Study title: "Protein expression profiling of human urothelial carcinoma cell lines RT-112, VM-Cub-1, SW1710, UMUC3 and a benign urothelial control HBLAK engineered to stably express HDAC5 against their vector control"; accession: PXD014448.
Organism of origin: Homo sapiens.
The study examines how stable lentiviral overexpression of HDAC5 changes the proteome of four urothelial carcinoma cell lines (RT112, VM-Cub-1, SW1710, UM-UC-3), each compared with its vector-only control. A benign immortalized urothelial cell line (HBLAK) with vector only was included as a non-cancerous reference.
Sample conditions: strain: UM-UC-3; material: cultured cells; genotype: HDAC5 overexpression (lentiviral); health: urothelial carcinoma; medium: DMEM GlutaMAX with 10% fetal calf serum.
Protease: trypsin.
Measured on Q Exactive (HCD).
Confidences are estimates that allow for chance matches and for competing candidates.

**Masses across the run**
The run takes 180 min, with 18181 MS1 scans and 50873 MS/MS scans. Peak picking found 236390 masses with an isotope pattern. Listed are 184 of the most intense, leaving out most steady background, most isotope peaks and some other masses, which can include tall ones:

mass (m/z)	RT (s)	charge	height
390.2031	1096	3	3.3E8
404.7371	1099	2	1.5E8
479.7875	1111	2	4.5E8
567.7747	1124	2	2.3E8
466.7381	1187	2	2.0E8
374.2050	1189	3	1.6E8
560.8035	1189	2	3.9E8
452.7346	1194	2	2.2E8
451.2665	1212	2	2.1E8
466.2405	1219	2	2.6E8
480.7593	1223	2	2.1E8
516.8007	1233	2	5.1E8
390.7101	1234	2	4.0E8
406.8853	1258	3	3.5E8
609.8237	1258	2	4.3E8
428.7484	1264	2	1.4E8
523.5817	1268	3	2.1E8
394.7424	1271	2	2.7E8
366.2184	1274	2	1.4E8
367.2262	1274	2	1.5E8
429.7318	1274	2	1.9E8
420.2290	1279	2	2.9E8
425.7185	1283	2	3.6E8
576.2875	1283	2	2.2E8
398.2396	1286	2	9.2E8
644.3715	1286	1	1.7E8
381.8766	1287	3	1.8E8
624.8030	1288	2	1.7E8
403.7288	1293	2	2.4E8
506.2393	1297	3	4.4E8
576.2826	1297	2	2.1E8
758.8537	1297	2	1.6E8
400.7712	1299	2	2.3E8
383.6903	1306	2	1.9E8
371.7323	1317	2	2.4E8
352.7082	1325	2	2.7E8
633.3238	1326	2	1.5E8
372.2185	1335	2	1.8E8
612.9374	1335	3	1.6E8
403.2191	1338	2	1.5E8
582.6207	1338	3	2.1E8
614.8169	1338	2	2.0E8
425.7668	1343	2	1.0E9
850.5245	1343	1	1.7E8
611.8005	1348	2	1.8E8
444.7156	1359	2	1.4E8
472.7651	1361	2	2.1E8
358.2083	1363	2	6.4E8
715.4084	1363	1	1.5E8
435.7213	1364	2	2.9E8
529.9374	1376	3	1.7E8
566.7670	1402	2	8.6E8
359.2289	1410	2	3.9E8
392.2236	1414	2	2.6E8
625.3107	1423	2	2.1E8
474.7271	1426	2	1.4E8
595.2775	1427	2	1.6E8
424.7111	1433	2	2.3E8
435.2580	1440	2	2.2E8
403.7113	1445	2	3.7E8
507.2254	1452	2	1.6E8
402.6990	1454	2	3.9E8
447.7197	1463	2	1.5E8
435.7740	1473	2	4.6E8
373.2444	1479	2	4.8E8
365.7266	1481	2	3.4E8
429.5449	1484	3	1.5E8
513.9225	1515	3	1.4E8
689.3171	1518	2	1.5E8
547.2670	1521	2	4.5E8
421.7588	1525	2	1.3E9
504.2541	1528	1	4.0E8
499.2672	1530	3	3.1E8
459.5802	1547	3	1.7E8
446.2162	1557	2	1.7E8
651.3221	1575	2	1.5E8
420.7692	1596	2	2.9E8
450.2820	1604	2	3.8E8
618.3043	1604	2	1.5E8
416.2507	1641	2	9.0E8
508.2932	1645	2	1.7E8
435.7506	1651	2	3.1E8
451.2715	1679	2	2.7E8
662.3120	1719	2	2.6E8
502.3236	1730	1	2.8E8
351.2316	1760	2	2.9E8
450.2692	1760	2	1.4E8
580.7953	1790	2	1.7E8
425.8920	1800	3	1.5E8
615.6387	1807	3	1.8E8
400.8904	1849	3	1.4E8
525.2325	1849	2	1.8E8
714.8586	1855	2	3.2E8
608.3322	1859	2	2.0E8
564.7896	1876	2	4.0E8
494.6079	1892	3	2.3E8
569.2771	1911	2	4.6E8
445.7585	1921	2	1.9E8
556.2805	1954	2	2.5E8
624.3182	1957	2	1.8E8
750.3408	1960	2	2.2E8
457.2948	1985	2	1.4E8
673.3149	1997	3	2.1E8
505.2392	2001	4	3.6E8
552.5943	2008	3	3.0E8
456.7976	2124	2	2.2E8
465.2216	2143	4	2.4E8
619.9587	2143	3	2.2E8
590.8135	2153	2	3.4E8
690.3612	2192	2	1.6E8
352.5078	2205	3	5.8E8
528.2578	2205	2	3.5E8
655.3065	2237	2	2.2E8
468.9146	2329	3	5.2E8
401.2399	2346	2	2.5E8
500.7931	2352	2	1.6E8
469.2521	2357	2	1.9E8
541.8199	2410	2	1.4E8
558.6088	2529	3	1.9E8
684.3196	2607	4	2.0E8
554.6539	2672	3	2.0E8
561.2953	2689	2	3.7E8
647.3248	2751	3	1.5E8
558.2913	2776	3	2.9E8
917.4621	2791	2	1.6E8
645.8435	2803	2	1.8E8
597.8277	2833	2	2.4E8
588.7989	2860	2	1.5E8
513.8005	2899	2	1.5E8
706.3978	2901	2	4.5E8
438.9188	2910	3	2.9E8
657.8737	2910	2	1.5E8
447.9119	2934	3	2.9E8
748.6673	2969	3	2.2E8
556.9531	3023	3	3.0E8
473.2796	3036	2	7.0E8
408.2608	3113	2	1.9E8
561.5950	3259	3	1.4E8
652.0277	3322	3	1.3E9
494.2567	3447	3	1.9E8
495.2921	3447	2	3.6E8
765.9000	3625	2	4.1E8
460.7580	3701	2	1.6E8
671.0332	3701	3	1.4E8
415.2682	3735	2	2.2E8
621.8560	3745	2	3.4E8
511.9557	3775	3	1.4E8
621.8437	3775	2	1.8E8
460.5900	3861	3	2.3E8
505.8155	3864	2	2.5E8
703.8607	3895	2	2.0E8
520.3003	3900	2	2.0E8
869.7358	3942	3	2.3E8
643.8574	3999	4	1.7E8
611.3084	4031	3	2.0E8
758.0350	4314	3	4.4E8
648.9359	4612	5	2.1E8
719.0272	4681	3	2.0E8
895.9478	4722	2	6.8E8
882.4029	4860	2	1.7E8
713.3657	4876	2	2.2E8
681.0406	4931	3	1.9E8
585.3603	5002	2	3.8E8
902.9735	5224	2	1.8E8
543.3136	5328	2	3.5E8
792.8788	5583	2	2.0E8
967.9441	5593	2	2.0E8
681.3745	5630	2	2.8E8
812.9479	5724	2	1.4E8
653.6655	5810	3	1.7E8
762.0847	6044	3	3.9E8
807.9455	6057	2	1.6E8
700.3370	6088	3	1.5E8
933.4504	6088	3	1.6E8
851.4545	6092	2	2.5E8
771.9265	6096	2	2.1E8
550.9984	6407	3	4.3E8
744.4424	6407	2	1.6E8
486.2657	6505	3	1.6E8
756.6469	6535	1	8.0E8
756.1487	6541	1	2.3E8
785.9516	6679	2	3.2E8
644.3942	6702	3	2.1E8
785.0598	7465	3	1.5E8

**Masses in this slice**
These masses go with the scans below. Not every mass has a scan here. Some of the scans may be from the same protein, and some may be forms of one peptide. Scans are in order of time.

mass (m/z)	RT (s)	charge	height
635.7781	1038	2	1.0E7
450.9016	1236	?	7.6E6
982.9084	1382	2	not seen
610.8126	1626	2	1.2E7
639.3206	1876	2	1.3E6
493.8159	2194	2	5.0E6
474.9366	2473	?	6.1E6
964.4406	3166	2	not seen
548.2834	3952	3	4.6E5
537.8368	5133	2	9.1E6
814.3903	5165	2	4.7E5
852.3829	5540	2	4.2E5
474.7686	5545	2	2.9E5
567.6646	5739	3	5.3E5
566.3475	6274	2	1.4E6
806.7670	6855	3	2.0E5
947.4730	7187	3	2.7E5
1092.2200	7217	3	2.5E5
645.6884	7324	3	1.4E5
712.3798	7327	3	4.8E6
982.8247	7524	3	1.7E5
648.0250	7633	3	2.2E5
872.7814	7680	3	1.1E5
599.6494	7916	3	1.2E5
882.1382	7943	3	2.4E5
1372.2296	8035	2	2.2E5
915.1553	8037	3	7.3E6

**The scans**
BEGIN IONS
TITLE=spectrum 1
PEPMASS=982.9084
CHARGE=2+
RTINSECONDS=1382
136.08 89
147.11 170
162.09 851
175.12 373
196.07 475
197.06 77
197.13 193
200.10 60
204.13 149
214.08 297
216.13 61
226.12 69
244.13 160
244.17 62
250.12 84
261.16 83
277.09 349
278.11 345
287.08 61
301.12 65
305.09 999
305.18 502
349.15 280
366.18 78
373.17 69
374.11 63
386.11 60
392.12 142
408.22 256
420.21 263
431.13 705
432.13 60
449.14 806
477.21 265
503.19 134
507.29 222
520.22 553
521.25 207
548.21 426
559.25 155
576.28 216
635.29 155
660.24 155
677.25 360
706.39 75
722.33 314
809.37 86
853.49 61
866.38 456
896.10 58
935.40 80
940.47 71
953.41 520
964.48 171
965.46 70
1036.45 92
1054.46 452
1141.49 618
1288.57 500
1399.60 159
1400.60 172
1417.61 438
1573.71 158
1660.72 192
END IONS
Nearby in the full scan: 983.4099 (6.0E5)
Matches:
1. [+57.0215]-SC[+57.0215]SGVEFSTSGSSNTDTGK | 90%
From: Non-selective voltage-gated ion channel VDAC2 (VDAC2, P45880)
Fragment assignments: 147.11 is y1, 204.13 is y2, 226.12 is int SGV-18, 244.13 is int SGV, 277.09 is a2, 287.08 is b2-18, 305.09 is b2, 305.18 is y3, 373.17 is int SGVE, 374.11 is b3-18, 392.12 is b3, 420.21 is y4, 431.13 is b4-18, 449.14 is b4, 477.21 is y10^2, 520.22 is a5, 521.25 is y5, 548.21 is b5, 635.29 is y6, 677.25 is b6, 722.33 is y7, 809.37 is y8, 866.38 is y9, 935.40 is y10-18, 953.41 is y10, 1036.45 is y11-18, 1054.46 is y11, 1141.49 is y12, 1288.57 is y13, 1399.60 is y14-18, 1400.60 is y14-18 13C, 1417.61 is y14, 1573.71 is y16, 1660.72 is y17

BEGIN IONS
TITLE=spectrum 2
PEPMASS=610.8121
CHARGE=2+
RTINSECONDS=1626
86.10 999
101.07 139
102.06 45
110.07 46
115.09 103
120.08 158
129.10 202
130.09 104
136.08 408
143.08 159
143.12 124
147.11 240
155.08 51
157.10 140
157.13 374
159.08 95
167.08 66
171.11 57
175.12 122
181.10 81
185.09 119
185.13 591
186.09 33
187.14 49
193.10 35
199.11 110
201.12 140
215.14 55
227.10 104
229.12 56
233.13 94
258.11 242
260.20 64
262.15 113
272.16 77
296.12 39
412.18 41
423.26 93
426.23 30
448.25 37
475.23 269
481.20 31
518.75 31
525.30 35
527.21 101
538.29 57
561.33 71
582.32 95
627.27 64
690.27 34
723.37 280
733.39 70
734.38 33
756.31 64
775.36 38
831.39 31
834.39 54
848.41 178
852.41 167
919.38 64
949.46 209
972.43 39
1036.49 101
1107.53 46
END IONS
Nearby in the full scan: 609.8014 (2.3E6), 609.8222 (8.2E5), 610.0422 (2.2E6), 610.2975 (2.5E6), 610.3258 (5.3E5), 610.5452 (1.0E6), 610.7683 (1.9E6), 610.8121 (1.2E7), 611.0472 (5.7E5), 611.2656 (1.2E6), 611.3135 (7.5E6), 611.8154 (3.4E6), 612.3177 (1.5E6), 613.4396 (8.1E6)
Matches:
1. IASPEGQDYLK | 99%
From: RNA-splicing ligase RtcB homolog (RTCB, Q9Y3I0)
Fragment assignments: 86.10 is imm. L/I, 101.07 is imm. Q, 102.06 is imm. E, 129.10 is y1-18, 130.09 is y1-17, 136.08 is imm. Y, 147.11 is y1, 157.10 is int SP-28, 157.13 is a2, 159.08 is int AS, 167.08 is int SP-18, 185.09 is int SP, 185.13 is b2, 186.09 is int GQ, 199.11 is int PE-28, 227.10 is int PE, 260.20 is y2, 272.16 is b3, 412.18 is int PEGQ, 423.26 is y3, 475.23 is y8^2, 518.75 is y9^2, 527.21 is int PEGQD, 538.29 is y4, 690.27 is int PEGQDY, 723.37 is y6, 834.39 is y7-18, 852.41 is y7, 949.46 is y8, 1036.49 is y9, 1107.53 is y10

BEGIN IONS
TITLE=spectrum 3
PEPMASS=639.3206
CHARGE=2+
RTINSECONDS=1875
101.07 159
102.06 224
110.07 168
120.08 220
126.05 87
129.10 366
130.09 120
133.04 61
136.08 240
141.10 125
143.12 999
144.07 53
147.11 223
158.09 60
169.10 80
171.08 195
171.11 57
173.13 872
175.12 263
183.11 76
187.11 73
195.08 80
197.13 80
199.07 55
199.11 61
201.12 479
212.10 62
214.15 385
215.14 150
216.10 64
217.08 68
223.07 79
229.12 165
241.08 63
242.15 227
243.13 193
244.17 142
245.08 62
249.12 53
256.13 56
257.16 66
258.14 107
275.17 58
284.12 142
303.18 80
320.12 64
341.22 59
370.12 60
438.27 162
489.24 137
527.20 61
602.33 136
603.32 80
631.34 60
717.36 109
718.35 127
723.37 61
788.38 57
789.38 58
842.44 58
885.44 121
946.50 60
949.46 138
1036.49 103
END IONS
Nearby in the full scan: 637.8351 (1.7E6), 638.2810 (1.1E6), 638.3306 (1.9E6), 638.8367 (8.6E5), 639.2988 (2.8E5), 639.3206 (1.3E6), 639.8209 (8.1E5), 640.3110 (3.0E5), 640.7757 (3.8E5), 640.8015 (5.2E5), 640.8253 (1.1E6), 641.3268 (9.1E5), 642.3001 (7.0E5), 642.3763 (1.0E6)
Relative to scan 2, the neutral mass is about 57.02 Da heavier. Shared peaks include scan 2's y1, y6, y8 and y9. Moved by the same mass: that scan's b2 to 242.15.
Matches:
1. [+57.0215]-IASPEGQDYLK | 75%
2. other | 25%
From: RNA-splicing ligase RtcB homolog (RTCB, Q9Y3I0), if the peptide is right
Fragment assignments: 101.07 is imm. Q, 102.06 is imm. E, 129.10 is y1-18, 130.09 is y1-17, 136.08 is imm. Y, 143.12 is a1, 147.11 is y1, 171.11 is b1, 214.15 is a2, 242.15 is b2, 256.13 is int ASP, 284.12 is int PEG, 723.37 is y6, 949.46 is y8, 1036.49 is y9

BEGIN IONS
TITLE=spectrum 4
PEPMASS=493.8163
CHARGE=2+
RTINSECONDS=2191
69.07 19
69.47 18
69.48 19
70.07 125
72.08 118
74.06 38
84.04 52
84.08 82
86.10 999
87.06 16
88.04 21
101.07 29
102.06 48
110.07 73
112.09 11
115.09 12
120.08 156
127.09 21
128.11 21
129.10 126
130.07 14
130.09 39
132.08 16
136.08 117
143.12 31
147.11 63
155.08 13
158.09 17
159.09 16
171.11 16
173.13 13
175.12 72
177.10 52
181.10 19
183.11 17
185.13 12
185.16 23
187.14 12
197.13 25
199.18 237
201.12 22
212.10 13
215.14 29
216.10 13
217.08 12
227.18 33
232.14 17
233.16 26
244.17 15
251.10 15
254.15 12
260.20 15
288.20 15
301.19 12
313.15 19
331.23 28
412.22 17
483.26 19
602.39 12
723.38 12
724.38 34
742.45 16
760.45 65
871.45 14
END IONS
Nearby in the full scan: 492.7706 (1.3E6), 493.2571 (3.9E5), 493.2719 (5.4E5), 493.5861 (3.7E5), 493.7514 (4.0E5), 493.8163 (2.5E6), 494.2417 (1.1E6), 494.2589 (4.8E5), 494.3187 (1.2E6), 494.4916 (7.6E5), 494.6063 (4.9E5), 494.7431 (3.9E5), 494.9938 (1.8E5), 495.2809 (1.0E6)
Matches:
1. LIGTATVALK | 99%
From: Myoferlin (MYOF, Q9NZM1)
Fragment assignments: 72.08 is imm. V, 74.06 is imm. T, 84.08 is imm. K-17, 86.10 is imm. L/I, 129.10 is y1-18, 130.09 is y1-17, 143.12 is int IG-28, 147.11 is y1, 171.11 is int IG, 173.13 is int TV-28, 183.11 is int TV-18, 185.13 is int AL, 199.18 is a2, 201.12 is int TV, 227.18 is b2, 260.20 is y2, 331.23 is y3, 602.39 is y6, 742.45 is y8-18, 760.45 is y8

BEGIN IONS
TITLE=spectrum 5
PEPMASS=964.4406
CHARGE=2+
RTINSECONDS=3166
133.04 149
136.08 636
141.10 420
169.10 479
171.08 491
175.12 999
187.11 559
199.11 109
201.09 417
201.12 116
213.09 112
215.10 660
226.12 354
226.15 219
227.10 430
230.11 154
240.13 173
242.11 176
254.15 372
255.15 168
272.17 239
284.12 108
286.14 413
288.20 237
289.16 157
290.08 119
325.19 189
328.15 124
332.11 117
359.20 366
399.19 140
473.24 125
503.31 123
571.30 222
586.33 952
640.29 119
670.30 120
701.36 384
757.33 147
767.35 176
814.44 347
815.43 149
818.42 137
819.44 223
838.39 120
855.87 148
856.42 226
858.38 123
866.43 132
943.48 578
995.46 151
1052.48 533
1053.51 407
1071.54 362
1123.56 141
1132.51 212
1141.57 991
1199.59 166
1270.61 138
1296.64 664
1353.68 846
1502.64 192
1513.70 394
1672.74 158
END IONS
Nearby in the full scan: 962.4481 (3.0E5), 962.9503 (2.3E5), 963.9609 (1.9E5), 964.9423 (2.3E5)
Matches:
1. DVAEC[+57.0215]GPQQELDLNSPR | 99%
From: Mini-chromosome maintenance complex-binding protein (MCMBP, Q9BTE3)
Fragment assignments: 133.04 is imm. C(cam), 175.12 is y1, 187.11 is a2, 201.09 is int AE, 215.10 is b2, 226.12 is int PQ, 255.15 is y2-17, 272.17 is y2, 286.14 is b3, 290.08 is int EC[+57.0215], 359.20 is y3, 473.24 is y4, 586.33 is y5, 701.36 is y6, 814.44 is y7, 943.48 is y8, 1071.54 is y9, 1199.59 is y10, 1296.64 is y11, 1353.68 is y12, 1513.70 is y13

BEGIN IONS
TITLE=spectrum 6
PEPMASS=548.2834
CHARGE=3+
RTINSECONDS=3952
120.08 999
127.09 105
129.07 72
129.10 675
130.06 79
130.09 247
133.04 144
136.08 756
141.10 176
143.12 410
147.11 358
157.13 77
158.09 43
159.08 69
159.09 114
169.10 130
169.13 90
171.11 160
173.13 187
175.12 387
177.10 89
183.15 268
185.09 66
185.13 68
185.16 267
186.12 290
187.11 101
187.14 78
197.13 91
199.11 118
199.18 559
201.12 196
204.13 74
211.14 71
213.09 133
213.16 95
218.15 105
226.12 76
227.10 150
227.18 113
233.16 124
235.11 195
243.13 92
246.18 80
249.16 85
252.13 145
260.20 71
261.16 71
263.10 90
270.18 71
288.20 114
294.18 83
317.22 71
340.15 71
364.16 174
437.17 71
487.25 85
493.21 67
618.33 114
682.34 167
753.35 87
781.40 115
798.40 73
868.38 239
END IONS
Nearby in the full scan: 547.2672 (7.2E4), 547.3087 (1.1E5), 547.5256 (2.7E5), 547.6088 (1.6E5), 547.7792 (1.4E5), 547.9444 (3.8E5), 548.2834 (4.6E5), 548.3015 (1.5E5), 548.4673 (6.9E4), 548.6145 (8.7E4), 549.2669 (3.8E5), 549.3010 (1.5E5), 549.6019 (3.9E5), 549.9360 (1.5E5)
Matches: not identified

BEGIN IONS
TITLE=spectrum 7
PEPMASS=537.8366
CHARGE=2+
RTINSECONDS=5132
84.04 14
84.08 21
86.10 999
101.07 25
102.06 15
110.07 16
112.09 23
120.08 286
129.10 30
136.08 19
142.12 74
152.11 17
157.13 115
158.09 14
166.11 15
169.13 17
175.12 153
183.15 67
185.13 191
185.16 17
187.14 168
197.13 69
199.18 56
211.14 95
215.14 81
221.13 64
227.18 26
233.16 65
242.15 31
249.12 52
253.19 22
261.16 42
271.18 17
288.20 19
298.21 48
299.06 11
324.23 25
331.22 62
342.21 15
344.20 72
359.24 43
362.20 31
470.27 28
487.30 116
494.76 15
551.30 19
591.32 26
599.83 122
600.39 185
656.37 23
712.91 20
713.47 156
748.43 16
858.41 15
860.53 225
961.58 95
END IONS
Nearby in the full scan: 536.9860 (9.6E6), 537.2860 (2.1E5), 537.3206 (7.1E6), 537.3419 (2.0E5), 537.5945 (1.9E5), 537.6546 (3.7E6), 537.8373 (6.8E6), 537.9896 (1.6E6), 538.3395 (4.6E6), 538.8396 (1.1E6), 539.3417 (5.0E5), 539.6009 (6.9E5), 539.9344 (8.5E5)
Matches:
1. ITFLLQAIR | 99%
From: Importin-5 (IPO5, O00410)
Fragment assignments: 84.04 is imm. Q-17, 86.10 is imm. L/I, 101.07 is imm. Q, 112.09 is imm. R-17, 120.08 is imm. F, 157.13 is int AI-28, 158.09 is y1-17, 175.12 is y1, 185.13 is int AI, 187.14 is a2, 197.13 is b2-18, 199.18 is int LL-28, 215.14 is b2, 221.13 is int TF-28, 227.18 is int LL, 233.16 is int FL-28, 242.15 is int LQ, 249.12 is int TF, 261.16 is int FL, 271.18 is y2-17, 288.20 is y2, 342.21 is y3-17, 344.20 is b3-18, 359.24 is y3, 362.20 is b3, 470.27 is y4-17, 487.30 is y4, 713.47 is y6, 860.53 is y7, 961.58 is y8

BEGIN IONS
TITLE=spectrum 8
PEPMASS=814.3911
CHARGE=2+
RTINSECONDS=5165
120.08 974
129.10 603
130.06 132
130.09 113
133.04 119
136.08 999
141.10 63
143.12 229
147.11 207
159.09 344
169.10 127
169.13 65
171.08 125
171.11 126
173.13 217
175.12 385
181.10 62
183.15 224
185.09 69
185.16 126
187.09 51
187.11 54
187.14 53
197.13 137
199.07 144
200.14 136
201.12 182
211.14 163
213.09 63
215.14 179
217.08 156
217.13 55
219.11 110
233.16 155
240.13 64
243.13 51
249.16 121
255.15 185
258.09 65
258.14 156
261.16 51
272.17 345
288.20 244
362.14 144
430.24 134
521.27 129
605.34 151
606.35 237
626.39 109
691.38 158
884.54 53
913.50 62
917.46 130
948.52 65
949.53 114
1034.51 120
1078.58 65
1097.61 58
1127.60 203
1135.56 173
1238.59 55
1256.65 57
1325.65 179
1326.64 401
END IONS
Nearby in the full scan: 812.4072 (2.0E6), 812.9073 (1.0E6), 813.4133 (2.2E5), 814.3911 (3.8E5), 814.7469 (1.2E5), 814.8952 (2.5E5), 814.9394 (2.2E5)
Matches:
1. ESYITDDIGISTWK | 90%
From: All trans-polyprenyl-diphosphate synthase PDSS2 (PDSS2, Q86YH6)
Fragment assignments: 129.10 is y1-18, 130.09 is y1-17, 136.08 is imm. Y, 147.11 is y1, 159.09 is imm. W, 199.07 is b2-18, 217.08 is b2, 240.13 is int GIS-18, 258.14 is int GIS, 362.14 is b3-18, 521.27 is y4, 691.38 is y6, 1034.51 is y9, 1135.56 is y10

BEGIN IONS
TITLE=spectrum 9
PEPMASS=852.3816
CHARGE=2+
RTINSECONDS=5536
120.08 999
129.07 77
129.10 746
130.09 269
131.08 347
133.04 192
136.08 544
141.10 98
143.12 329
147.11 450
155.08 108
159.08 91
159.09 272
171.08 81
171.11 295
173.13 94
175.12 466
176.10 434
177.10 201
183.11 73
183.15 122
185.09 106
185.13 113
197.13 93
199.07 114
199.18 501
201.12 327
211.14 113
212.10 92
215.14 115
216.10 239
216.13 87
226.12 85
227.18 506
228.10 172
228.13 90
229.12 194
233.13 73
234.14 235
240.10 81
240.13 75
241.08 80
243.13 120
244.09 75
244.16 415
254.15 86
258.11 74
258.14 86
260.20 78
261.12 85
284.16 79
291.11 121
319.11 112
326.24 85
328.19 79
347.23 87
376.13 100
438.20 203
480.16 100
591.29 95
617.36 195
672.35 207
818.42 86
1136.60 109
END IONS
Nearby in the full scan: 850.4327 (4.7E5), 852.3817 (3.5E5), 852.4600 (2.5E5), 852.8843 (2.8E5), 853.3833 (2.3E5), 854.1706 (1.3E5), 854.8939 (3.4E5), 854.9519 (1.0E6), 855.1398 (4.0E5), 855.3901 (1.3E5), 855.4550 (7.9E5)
Matches:
1. [+57.0215]-TC[+57.0215]GFDFTGAVEDISK | 90%
From: Aspartate aminotransferase, mitochondrial (GOT2, P00505)
Fragment assignments: 120.08 is imm. F, 129.10 is y1-18, 130.09 is y1-17, 131.08 is a1, 133.04 is imm. C(cam), 147.11 is y1, 159.08 is b1, 216.13 is y2-18, 228.13 is int GAV, 234.14 is y2, 291.11 is a2, 319.11 is b2, 347.23 is y3, 376.13 is b3, 480.16 is int C[+57.0215]GFD, 591.29 is y5, 672.35 is y6-18, 818.42 is y8

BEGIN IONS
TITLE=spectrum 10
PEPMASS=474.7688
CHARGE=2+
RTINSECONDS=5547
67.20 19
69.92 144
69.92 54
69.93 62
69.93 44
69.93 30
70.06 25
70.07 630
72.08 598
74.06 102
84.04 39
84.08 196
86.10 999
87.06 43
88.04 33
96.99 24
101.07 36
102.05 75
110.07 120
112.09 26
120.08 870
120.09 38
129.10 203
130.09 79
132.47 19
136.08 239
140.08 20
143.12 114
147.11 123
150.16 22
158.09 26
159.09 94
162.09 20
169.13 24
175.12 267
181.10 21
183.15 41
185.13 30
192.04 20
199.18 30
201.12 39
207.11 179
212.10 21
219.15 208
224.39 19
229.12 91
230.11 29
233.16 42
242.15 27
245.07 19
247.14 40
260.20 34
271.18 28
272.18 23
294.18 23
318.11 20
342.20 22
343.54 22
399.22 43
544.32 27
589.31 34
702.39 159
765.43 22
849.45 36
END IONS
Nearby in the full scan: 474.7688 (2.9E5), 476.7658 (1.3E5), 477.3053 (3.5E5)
Matches:
1. VFLDWLR | 90%
From: Nonsense-mediated mRNA decay factor SMG5 (SMG5, Q9UPR3)
Fragment assignments: 72.08 is imm. V, 86.10 is imm. L/I, 88.04 is imm. D, 112.09 is imm. R-17, 120.08 is imm. F, 158.09 is y1-17, 159.09 is imm. W, 175.12 is y1, 201.12 is int LD-28, 219.15 is a2, 229.12 is int LD, 247.14 is b2, 271.18 is y2-17, 589.31 is y4, 702.39 is y5, 849.45 is y6

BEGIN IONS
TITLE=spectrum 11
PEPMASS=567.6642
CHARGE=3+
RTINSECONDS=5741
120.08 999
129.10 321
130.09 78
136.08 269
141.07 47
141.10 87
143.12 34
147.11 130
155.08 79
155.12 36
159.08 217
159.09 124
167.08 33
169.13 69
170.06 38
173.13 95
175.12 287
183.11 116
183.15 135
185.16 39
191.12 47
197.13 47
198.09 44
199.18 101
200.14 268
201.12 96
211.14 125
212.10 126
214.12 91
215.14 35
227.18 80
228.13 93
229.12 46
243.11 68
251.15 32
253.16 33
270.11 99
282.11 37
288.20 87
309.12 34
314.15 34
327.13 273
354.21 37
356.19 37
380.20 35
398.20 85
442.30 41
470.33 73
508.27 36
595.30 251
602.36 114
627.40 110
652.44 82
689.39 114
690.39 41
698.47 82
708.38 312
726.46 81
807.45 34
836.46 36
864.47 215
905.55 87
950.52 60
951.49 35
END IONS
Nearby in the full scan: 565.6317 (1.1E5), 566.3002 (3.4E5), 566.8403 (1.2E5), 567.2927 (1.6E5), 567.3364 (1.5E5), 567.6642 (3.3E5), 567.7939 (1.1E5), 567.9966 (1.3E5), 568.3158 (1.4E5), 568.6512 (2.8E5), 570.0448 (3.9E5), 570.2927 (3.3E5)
Matches:
1. IRPIFVFDGDAPLLK | 90%
From: DNA excision repair protein ERCC-5 (ERCC5, P28715)
Fragment assignments: 120.08 is imm. F, 129.10 is y1-18, 130.09 is y1-17, 147.11 is y1, 175.12 is b3-18^2, 253.16 is b2-17, 470.33 is y4, 627.40 is b5, 698.47 is a6, 726.46 is b6

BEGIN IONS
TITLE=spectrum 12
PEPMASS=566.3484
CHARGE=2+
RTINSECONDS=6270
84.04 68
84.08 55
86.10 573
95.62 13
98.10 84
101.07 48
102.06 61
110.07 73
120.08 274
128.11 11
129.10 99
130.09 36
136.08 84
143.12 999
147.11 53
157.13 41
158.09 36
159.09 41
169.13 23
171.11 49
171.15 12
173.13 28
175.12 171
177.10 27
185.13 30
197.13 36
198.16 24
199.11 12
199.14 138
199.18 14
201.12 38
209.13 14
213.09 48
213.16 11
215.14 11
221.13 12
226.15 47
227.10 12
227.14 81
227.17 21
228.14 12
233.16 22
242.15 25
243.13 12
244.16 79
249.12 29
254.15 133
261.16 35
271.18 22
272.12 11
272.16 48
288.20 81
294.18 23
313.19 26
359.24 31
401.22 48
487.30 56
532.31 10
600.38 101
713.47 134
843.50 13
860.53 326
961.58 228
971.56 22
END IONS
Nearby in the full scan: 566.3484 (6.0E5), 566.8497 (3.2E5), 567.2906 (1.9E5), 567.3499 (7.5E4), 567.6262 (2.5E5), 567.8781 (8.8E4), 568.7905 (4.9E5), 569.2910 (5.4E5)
Compared with scan 7, the neutral mass is about 57.02 Da heavier. The peaks in common include scan 7's y1, y2, y3, y4, y6, y7 and y8. Moved by the same mass: that scan's b2 to 272.16.
Matches:
1. [+57.0215]-ITFLLQAIR | 85%
2. other | 15%
From: Importin-5 (IPO5, O00410)
Fragment assignments: 84.04 is imm. Q-17, 86.10 is imm. L/I, 101.07 is imm. Q, 120.08 is imm. F, 143.12 is a1, 157.13 is int AI-28, 158.09 is y1-17, 171.11 is b1, 175.12 is y1, 185.13 is int AI, 199.18 is int LL-28, 221.13 is int TF-28, 227.17 is int LL, 233.16 is int FL-28, 242.15 is int LQ, 244.16 is a2, 249.12 is int TF, 254.15 is b2-18, 261.16 is int FL, 271.18 is y2-17, 272.16 is b2, 288.20 is y2, 313.19 is int LQA, 359.24 is y3, 401.22 is b3-18, 487.30 is y4, 532.31 is b4, 600.38 is y5, 713.47 is y6, 843.50 is y7-17, 860.53 is y7, 961.58 is y8

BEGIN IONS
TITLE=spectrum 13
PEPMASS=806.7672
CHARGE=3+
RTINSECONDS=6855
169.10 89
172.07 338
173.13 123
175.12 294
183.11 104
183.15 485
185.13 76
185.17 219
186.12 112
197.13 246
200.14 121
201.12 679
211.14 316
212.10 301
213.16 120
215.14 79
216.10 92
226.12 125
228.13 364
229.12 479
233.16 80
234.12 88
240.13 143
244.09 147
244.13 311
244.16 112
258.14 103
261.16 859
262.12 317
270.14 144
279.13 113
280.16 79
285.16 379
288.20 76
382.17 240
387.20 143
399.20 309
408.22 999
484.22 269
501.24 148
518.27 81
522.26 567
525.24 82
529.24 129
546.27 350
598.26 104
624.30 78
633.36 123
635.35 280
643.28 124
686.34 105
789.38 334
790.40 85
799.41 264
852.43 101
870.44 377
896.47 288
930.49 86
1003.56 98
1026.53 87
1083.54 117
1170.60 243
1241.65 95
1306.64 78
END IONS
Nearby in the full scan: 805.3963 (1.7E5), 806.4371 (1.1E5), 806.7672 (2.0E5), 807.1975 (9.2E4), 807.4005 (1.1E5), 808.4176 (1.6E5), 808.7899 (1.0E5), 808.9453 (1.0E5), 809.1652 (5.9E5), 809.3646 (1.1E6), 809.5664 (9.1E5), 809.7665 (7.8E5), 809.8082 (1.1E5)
Matches:
1. DLLPQNNAVLVASGGVASNFYIR | 90%
From: tRNA N6-adenosine threonylcarbamoyltransferase, mitochondrial (OSGEPL1, Q9H4B0)
Fragment assignments: 175.12 is y1, 201.12 is a2, 229.12 is b2, 288.20 is y2, 799.41 is y6, 852.43 is y7-18, 870.44 is y7, 1026.53 is y9, 1083.54 is y10, 1170.60 is y11, 1241.65 is y12

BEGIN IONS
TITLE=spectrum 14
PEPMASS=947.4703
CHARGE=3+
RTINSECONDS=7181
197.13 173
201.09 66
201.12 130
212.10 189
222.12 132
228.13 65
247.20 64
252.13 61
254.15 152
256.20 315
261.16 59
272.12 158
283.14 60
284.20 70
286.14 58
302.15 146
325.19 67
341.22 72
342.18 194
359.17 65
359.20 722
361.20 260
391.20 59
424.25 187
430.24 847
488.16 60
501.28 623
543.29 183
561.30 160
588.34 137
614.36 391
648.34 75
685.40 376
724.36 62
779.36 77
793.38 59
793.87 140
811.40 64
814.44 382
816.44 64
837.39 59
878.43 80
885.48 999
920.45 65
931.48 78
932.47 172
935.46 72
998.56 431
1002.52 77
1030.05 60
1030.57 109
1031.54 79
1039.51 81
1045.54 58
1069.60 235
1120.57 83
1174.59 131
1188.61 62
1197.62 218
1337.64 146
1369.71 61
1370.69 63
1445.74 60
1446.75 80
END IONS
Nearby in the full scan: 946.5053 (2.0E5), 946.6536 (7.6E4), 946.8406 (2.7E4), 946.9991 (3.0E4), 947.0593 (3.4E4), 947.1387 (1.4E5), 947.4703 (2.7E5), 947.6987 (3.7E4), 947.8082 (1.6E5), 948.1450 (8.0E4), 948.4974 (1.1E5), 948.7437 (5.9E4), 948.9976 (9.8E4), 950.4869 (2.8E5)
Matches: unassigned

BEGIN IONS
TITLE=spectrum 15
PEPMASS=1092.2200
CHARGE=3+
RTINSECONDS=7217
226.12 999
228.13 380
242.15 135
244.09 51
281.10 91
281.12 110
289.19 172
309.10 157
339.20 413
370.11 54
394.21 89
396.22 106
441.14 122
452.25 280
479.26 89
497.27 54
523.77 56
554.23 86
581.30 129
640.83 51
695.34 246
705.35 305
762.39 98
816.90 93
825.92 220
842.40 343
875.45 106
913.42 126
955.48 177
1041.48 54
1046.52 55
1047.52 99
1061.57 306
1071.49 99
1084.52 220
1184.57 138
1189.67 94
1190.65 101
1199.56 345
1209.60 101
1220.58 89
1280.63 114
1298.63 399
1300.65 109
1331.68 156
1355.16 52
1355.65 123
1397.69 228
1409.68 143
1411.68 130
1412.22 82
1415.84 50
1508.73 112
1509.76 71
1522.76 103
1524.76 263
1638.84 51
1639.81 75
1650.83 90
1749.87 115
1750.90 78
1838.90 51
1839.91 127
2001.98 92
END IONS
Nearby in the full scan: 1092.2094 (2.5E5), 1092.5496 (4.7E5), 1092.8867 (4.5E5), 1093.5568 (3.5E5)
Matches:
1. [+57.0215]-GLPQLGTLGAGNHYAEIQVVDEIFNEYAAK | 50%
2. GLPQLGTLGAGNH[+57.0215]YAEIQVVDEIFNEYAAK | 10%
3. other | 40%
The site of the modification is ambiguous.
From: RNA-splicing ligase RtcB homolog (RTCB, Q9Y3I0), if the peptide is right
Fragment assignments, taking the likeliest candidate: 228.13 is b2, 242.15 is int LGA, 289.19 is y3, 339.20 is int LPQ, 396.22 is int PQLG, 452.25 is y4, 497.27 is int PQLGT, 581.30 is y5, 695.34 is y6, 842.40 is y7, 875.45 is b17^2, 955.48 is y8, 1084.52 is y9, 1199.56 is y10, 1280.63 is y11-18, 1298.63 is y11, 1355.16 is y25^2, 1355.65 is y25^2 13C, 1397.69 is y12, 1411.68 is y26^2, 1412.22 is b26^2, 1508.73 is y13-17, 1638.84 is y14, 1749.87 is b17, 1838.90 is y16, 2001.98 is y17

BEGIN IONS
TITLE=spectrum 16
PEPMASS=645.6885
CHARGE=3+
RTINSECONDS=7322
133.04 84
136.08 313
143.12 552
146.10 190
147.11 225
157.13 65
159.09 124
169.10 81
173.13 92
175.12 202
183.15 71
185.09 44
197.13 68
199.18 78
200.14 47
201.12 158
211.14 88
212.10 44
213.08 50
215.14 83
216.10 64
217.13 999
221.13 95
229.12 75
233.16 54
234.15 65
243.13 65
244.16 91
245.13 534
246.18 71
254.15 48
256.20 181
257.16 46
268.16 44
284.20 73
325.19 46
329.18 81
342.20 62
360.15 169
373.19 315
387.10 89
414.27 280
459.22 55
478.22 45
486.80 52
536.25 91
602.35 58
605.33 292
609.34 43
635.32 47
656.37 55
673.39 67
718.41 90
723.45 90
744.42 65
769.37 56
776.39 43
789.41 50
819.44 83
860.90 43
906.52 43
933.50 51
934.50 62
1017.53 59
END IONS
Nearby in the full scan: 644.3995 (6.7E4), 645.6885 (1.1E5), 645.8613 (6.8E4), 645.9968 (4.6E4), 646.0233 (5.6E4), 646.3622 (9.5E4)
Matches:
1. [+57.0215]-ILPFQYVLC[+57.0215]AATSPAVK | 70%
2. other | 30%
From: Alpha-globin transcription factor CP2 (TFCP2, Q12800), if the peptide is right
Fragment assignments: 133.04 is imm. C(cam), 136.08 is imm. Y, 143.12 is a1, 147.11 is y1, 246.18 is y2, 256.20 is a2, 268.16 is int PAV, 284.20 is b2, 373.19 is int PFQ, 414.27 is y4, 536.25 is int PFQY, 602.35 is y6, 635.32 is int PFQYV, 656.37 is b5, 673.39 is y7, 744.42 is y8, 819.44 is b6, 1017.53 is y10

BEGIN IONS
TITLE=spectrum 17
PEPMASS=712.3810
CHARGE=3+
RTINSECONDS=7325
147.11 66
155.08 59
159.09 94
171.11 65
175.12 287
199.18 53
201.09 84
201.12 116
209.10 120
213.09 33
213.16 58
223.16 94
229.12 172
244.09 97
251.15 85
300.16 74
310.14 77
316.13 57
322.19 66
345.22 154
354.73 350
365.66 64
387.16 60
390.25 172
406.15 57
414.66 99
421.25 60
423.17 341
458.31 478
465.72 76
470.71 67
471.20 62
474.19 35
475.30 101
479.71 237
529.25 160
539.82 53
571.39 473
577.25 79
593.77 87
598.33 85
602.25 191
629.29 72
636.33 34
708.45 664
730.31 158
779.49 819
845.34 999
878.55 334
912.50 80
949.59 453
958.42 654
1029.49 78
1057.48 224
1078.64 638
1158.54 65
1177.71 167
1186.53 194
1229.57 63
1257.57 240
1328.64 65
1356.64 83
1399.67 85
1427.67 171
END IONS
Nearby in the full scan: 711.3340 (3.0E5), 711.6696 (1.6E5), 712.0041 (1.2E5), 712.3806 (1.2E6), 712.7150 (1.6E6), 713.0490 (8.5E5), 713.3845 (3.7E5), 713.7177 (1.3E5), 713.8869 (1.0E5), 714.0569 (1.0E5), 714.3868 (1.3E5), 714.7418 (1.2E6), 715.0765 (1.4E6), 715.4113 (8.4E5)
Matches: no peptide assigned

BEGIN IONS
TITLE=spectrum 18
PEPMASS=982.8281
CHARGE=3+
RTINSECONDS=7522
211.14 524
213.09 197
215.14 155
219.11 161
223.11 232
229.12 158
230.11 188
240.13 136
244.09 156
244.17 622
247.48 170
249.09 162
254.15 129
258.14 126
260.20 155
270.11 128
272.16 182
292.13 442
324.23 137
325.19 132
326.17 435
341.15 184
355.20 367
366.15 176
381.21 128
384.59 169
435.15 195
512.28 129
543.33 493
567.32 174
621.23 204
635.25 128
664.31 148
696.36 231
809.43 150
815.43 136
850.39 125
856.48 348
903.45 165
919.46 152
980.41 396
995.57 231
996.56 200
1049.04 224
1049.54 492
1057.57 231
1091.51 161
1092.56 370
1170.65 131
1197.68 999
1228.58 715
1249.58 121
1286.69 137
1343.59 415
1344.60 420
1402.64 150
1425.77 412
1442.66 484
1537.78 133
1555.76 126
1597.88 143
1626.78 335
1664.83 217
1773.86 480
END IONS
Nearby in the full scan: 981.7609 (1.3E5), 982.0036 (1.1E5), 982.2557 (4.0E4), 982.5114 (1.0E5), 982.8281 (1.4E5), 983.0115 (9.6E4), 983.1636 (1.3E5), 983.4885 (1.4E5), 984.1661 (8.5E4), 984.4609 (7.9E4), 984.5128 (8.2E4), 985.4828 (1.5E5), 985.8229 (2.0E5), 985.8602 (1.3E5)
Matches:
1. LSYQSGDVPLIFALVDHGDISFYSFR | 90%
From: tRNA-splicing endonuclease subunit Sen54 (TSEN54, Q7Z6J9)
Fragment assignments: 850.39 is b8, 919.46 is y7, 1049.04 is y18^2, 1049.54 is y18^2 13C, 1091.51 is y9, 1228.58 is y10, 1343.59 is y11, 1344.60 is y11 13C, 1442.66 is y12, 1555.76 is y13, 1626.78 is y14, 1773.86 is y15

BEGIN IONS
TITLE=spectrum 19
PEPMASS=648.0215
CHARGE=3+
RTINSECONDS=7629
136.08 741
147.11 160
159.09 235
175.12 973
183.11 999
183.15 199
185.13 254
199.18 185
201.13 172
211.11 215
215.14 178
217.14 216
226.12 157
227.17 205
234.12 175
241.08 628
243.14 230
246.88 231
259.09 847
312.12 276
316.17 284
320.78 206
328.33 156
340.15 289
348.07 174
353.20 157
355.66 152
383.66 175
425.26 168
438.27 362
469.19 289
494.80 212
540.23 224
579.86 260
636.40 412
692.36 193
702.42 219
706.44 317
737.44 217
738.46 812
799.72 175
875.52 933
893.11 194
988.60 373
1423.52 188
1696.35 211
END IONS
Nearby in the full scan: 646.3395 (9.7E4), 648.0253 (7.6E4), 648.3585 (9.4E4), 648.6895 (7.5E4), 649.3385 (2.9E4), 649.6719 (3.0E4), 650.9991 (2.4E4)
Matches:
1. [-17.0265]-QVEEAMLAVLHTVLLHR | 99%
From: Autophagy-related protein 101 (ATG101, Q9BSB4)
Fragment assignments: 175.12 is y1, 183.11 is a2, 185.13 is int LA, 199.18 is int LL-28, 211.11 is b2, 227.17 is int LL, 241.08 is int EE-18, 259.09 is int EE, 316.17 is int AML, 340.15 is b3, 425.26 is y3, 438.27 is y7^2, 469.19 is b4, 494.80 is y8^2, 540.23 is b5, 579.86 is y10^2, 636.40 is y11^2, 737.44 is y13^2, 738.46 is y6, 875.52 is y7, 988.60 is y8

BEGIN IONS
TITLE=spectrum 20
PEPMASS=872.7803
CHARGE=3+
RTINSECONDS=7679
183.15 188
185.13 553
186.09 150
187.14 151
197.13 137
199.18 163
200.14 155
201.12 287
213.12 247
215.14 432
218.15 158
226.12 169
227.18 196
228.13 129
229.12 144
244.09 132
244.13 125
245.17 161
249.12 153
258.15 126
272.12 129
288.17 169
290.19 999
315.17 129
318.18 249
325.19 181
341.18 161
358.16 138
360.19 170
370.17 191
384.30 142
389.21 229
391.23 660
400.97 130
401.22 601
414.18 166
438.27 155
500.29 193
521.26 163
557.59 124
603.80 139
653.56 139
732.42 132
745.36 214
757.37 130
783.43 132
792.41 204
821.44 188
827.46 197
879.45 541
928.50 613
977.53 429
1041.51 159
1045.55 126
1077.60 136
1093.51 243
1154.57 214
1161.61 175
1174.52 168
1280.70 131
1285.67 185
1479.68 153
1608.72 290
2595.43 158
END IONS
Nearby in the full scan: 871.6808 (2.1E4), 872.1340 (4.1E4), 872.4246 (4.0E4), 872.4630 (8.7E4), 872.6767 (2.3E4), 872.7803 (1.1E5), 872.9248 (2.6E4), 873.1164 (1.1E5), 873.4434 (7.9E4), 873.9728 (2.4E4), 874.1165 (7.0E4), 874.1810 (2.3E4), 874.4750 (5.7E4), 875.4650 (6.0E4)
Matches:
1. [+57.0215]-FLAAGNNYGQIAIFSLSSALSSEAK | 40%
2. other | 60%
From: THO complex subunit 6 (THOC6, Q86W42), if the peptide is right
Fragment assignments: 200.14 is y2-18, 201.12 is y2-17, 218.15 is y2, 290.19 is a2, 318.18 is b2, 389.21 is b3, 521.26 is y5, 745.36 is b7, 792.41 is y8, 879.45 is y9, 1093.51 is b10

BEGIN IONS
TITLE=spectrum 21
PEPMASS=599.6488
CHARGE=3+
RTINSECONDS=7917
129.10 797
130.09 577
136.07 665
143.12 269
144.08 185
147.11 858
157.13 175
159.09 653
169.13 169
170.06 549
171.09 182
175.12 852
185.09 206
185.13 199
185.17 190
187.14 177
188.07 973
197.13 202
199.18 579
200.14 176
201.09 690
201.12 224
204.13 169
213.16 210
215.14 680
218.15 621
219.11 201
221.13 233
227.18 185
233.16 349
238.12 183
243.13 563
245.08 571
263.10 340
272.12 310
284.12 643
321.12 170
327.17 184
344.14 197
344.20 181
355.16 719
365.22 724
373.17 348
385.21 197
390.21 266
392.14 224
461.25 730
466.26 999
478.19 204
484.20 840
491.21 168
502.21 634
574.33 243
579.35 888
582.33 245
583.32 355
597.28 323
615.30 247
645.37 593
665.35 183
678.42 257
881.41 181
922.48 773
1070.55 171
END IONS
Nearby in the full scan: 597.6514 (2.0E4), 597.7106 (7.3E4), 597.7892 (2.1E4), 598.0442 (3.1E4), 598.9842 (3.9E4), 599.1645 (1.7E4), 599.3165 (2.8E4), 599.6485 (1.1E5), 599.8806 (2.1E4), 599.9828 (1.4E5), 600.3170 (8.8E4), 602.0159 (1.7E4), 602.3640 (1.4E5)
Matches:
1. ETAAEILFDEVLTFAK | 99%
From: Protein mono-ADP-ribosyltransferase PARP9 (PARP9, Q8IXQ6)
Fragment assignments: 129.10 is y1-18, 130.09 is y1-17, 147.11 is y1, 200.14 is y2-18, 201.12 is y2-17, 218.15 is y2, 272.12 is int AAE, 284.12 is b3-18, 344.14 is int DEV, 355.16 is b4-18, 365.22 is y3, 373.17 is b4, 385.21 is int AAEI, 392.14 is int FDE, 466.26 is y4, 484.20 is b5-18, 502.21 is b5, 579.35 is y5, 597.28 is b6-18, 678.42 is y6, 922.48 is y8

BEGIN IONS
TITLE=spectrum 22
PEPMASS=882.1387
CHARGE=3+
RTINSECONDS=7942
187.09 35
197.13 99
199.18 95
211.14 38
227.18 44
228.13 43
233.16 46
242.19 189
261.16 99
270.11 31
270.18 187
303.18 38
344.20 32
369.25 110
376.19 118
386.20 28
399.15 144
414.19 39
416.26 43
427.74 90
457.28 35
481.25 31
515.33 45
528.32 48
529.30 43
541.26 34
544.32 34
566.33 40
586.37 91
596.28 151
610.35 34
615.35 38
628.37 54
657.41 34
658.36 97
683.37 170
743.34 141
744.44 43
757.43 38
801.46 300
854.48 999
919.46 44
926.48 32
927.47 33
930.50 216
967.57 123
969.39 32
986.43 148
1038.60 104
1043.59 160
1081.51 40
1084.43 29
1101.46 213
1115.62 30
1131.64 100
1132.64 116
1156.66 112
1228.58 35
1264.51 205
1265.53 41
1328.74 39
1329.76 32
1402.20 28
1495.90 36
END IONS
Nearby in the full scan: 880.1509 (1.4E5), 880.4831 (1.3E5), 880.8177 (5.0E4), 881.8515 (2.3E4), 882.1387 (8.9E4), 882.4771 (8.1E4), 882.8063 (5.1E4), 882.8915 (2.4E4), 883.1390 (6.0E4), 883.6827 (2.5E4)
Matches:
1. [+57.0215]-IVVQGEPGDEFFIILEGSAAVLQR | 75%
2. other | 25%
From: cAMP-dependent protein kinase type I-alpha regulatory subunit (PRKAR1A, P10644), if the peptide is right
Fragment assignments: 242.19 is a2, 270.11 is int PGD, 270.18 is b2, 303.18 is y2, 369.25 is b3, 399.15 is int EPGD, 416.26 is y3, 515.33 is y4, 586.37 is y5, 657.41 is y6, 683.37 is b6, 744.44 is y7, 801.46 is y8, 930.50 is y9, 1043.59 is y10, 1081.51 is b10, 1156.66 is y11, 1228.58 is b11

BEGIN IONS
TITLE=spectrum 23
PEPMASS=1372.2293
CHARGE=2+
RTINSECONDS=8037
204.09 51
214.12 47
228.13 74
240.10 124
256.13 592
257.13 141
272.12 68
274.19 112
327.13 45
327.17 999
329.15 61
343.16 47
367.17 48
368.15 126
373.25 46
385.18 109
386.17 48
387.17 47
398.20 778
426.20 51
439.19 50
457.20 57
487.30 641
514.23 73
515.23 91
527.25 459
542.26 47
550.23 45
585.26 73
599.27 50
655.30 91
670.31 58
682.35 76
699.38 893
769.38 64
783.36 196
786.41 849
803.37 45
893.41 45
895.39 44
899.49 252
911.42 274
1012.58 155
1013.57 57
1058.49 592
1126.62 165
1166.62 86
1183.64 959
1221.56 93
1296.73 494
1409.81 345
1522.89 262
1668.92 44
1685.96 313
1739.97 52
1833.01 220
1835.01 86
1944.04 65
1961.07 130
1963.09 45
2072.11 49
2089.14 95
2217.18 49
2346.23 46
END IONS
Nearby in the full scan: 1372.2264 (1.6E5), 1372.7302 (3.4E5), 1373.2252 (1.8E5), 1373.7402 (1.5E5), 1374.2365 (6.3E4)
Matches:
1. [+42.0106]-AAAAAEQQQFYLLLGNLLSPDNVVR | 99%
From: Importin-5 (IPO5, O00410)
Fragment assignments: 214.12 is int NV, 228.13 is a3, 256.13 is b3, 257.13 is int QQ, 272.12 is int AAE, 274.19 is y2, 327.13 is int PDN, 327.17 is b4, 329.15 is int AEQ, 343.16 is int AAAE, 368.15 is int EQQ-18, 373.25 is y3, 385.18 is int QQQ, 386.17 is int EQQ, 398.20 is b5, 426.20 is int PDNV, 439.19 is int QFY, 457.20 is int AEQQ, 487.30 is y4, 514.23 is int EQQQ, 527.25 is b6, 655.30 is b7, 682.35 is y6-17, 699.38 is y6, 769.38 is y7-17, 783.36 is b8, 786.41 is y7, 893.41 is b9-18, 899.49 is y8, 911.42 is b9, 1012.58 is y9, 1058.49 is b10, 1126.62 is y10, 1166.62 is y11-17, 1183.64 is y11, 1221.56 is b11, 1296.73 is y12, 1409.81 is y13, 1522.89 is y14, 1668.92 is y15-17, 1685.96 is y15, 1833.01 is y16, 1944.04 is y17-17, 1961.07 is y17, 2072.11 is y18-17, 2089.14 is y18, 2217.18 is y19, 2346.23 is y20

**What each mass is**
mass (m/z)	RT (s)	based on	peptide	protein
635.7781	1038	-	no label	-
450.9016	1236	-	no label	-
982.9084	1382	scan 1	[+57.0215]-SC[+57.0215]SGVEFSTSGSSNTDTGK	VDAC2
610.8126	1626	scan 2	IASPEGQDYLK	RTCB
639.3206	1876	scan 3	[+57.0215]-IASPEGQDYLK (uncertain)	RTCB, if the peptide is right
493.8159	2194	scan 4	LIGTATVALK	MYOF
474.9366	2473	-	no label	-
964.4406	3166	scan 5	DVAEC[+57.0215]GPQQELDLNSPR	MCMBP
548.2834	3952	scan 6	no label	-
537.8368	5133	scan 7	ITFLLQAIR	IPO5
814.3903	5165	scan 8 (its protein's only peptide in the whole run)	ESYITDDIGISTWK	PDSS2 (rests on one peptide)
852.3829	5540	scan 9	[+57.0215]-TC[+57.0215]GFDFTGAVEDISK	GOT2
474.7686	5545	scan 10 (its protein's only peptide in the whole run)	VFLDWLR	SMG5 (rests on one peptide)
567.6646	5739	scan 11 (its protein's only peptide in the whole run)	IRPIFVFDGDAPLLK	ERCC5 (rests on one peptide)
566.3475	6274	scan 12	[+57.0215]-ITFLLQAIR	IPO5
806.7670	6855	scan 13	DLLPQNNAVLVASGGVASNFYIR	OSGEPL1
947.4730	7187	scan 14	no label	-
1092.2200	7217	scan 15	[+57.0215]-GLPQLGTLGAGNHYAEIQVVDEIFNEYAAK (uncertain)	RTCB, if the peptide is right
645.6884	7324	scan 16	[+57.0215]-ILPFQYVLC[+57.0215]AATSPAVK (uncertain)	TFCP2, if the peptide is right
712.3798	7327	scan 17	no label	-
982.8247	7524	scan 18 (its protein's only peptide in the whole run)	LSYQSGDVPLIFALVDHGDISFYSFR	TSEN54 (rests on one peptide)
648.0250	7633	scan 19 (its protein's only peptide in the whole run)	[-17.0265]-QVEEAMLAVLHTVLLHR	ATG101 (rests on one peptide)
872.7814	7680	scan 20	[+57.0215]-FLAAGNNYGQIAIFSLSSALSSEAK (only a guess)	THOC6, if the peptide is right
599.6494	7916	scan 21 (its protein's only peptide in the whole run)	ETAAEILFDEVLTFAK	PARP9 (rests on one peptide)
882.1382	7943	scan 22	[+57.0215]-IVVQGEPGDEFFIILEGSAAVLQR (uncertain)	PRKAR1A, if the peptide is right
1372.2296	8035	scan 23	[+42.0106]-AAAAAEQQQFYLLLGNLLSPDNVVR	IPO5
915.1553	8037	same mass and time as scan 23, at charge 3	[+42.0106]-AAAAAEQQQFYLLLGNLLSPDNVVR	IPO5

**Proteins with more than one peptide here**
- Scans 7, 12 and 23: 2 peptides of Importin-5 (IPO5, O00410). These scans cover residues 2-26 and 42-50 of its 1097 residues.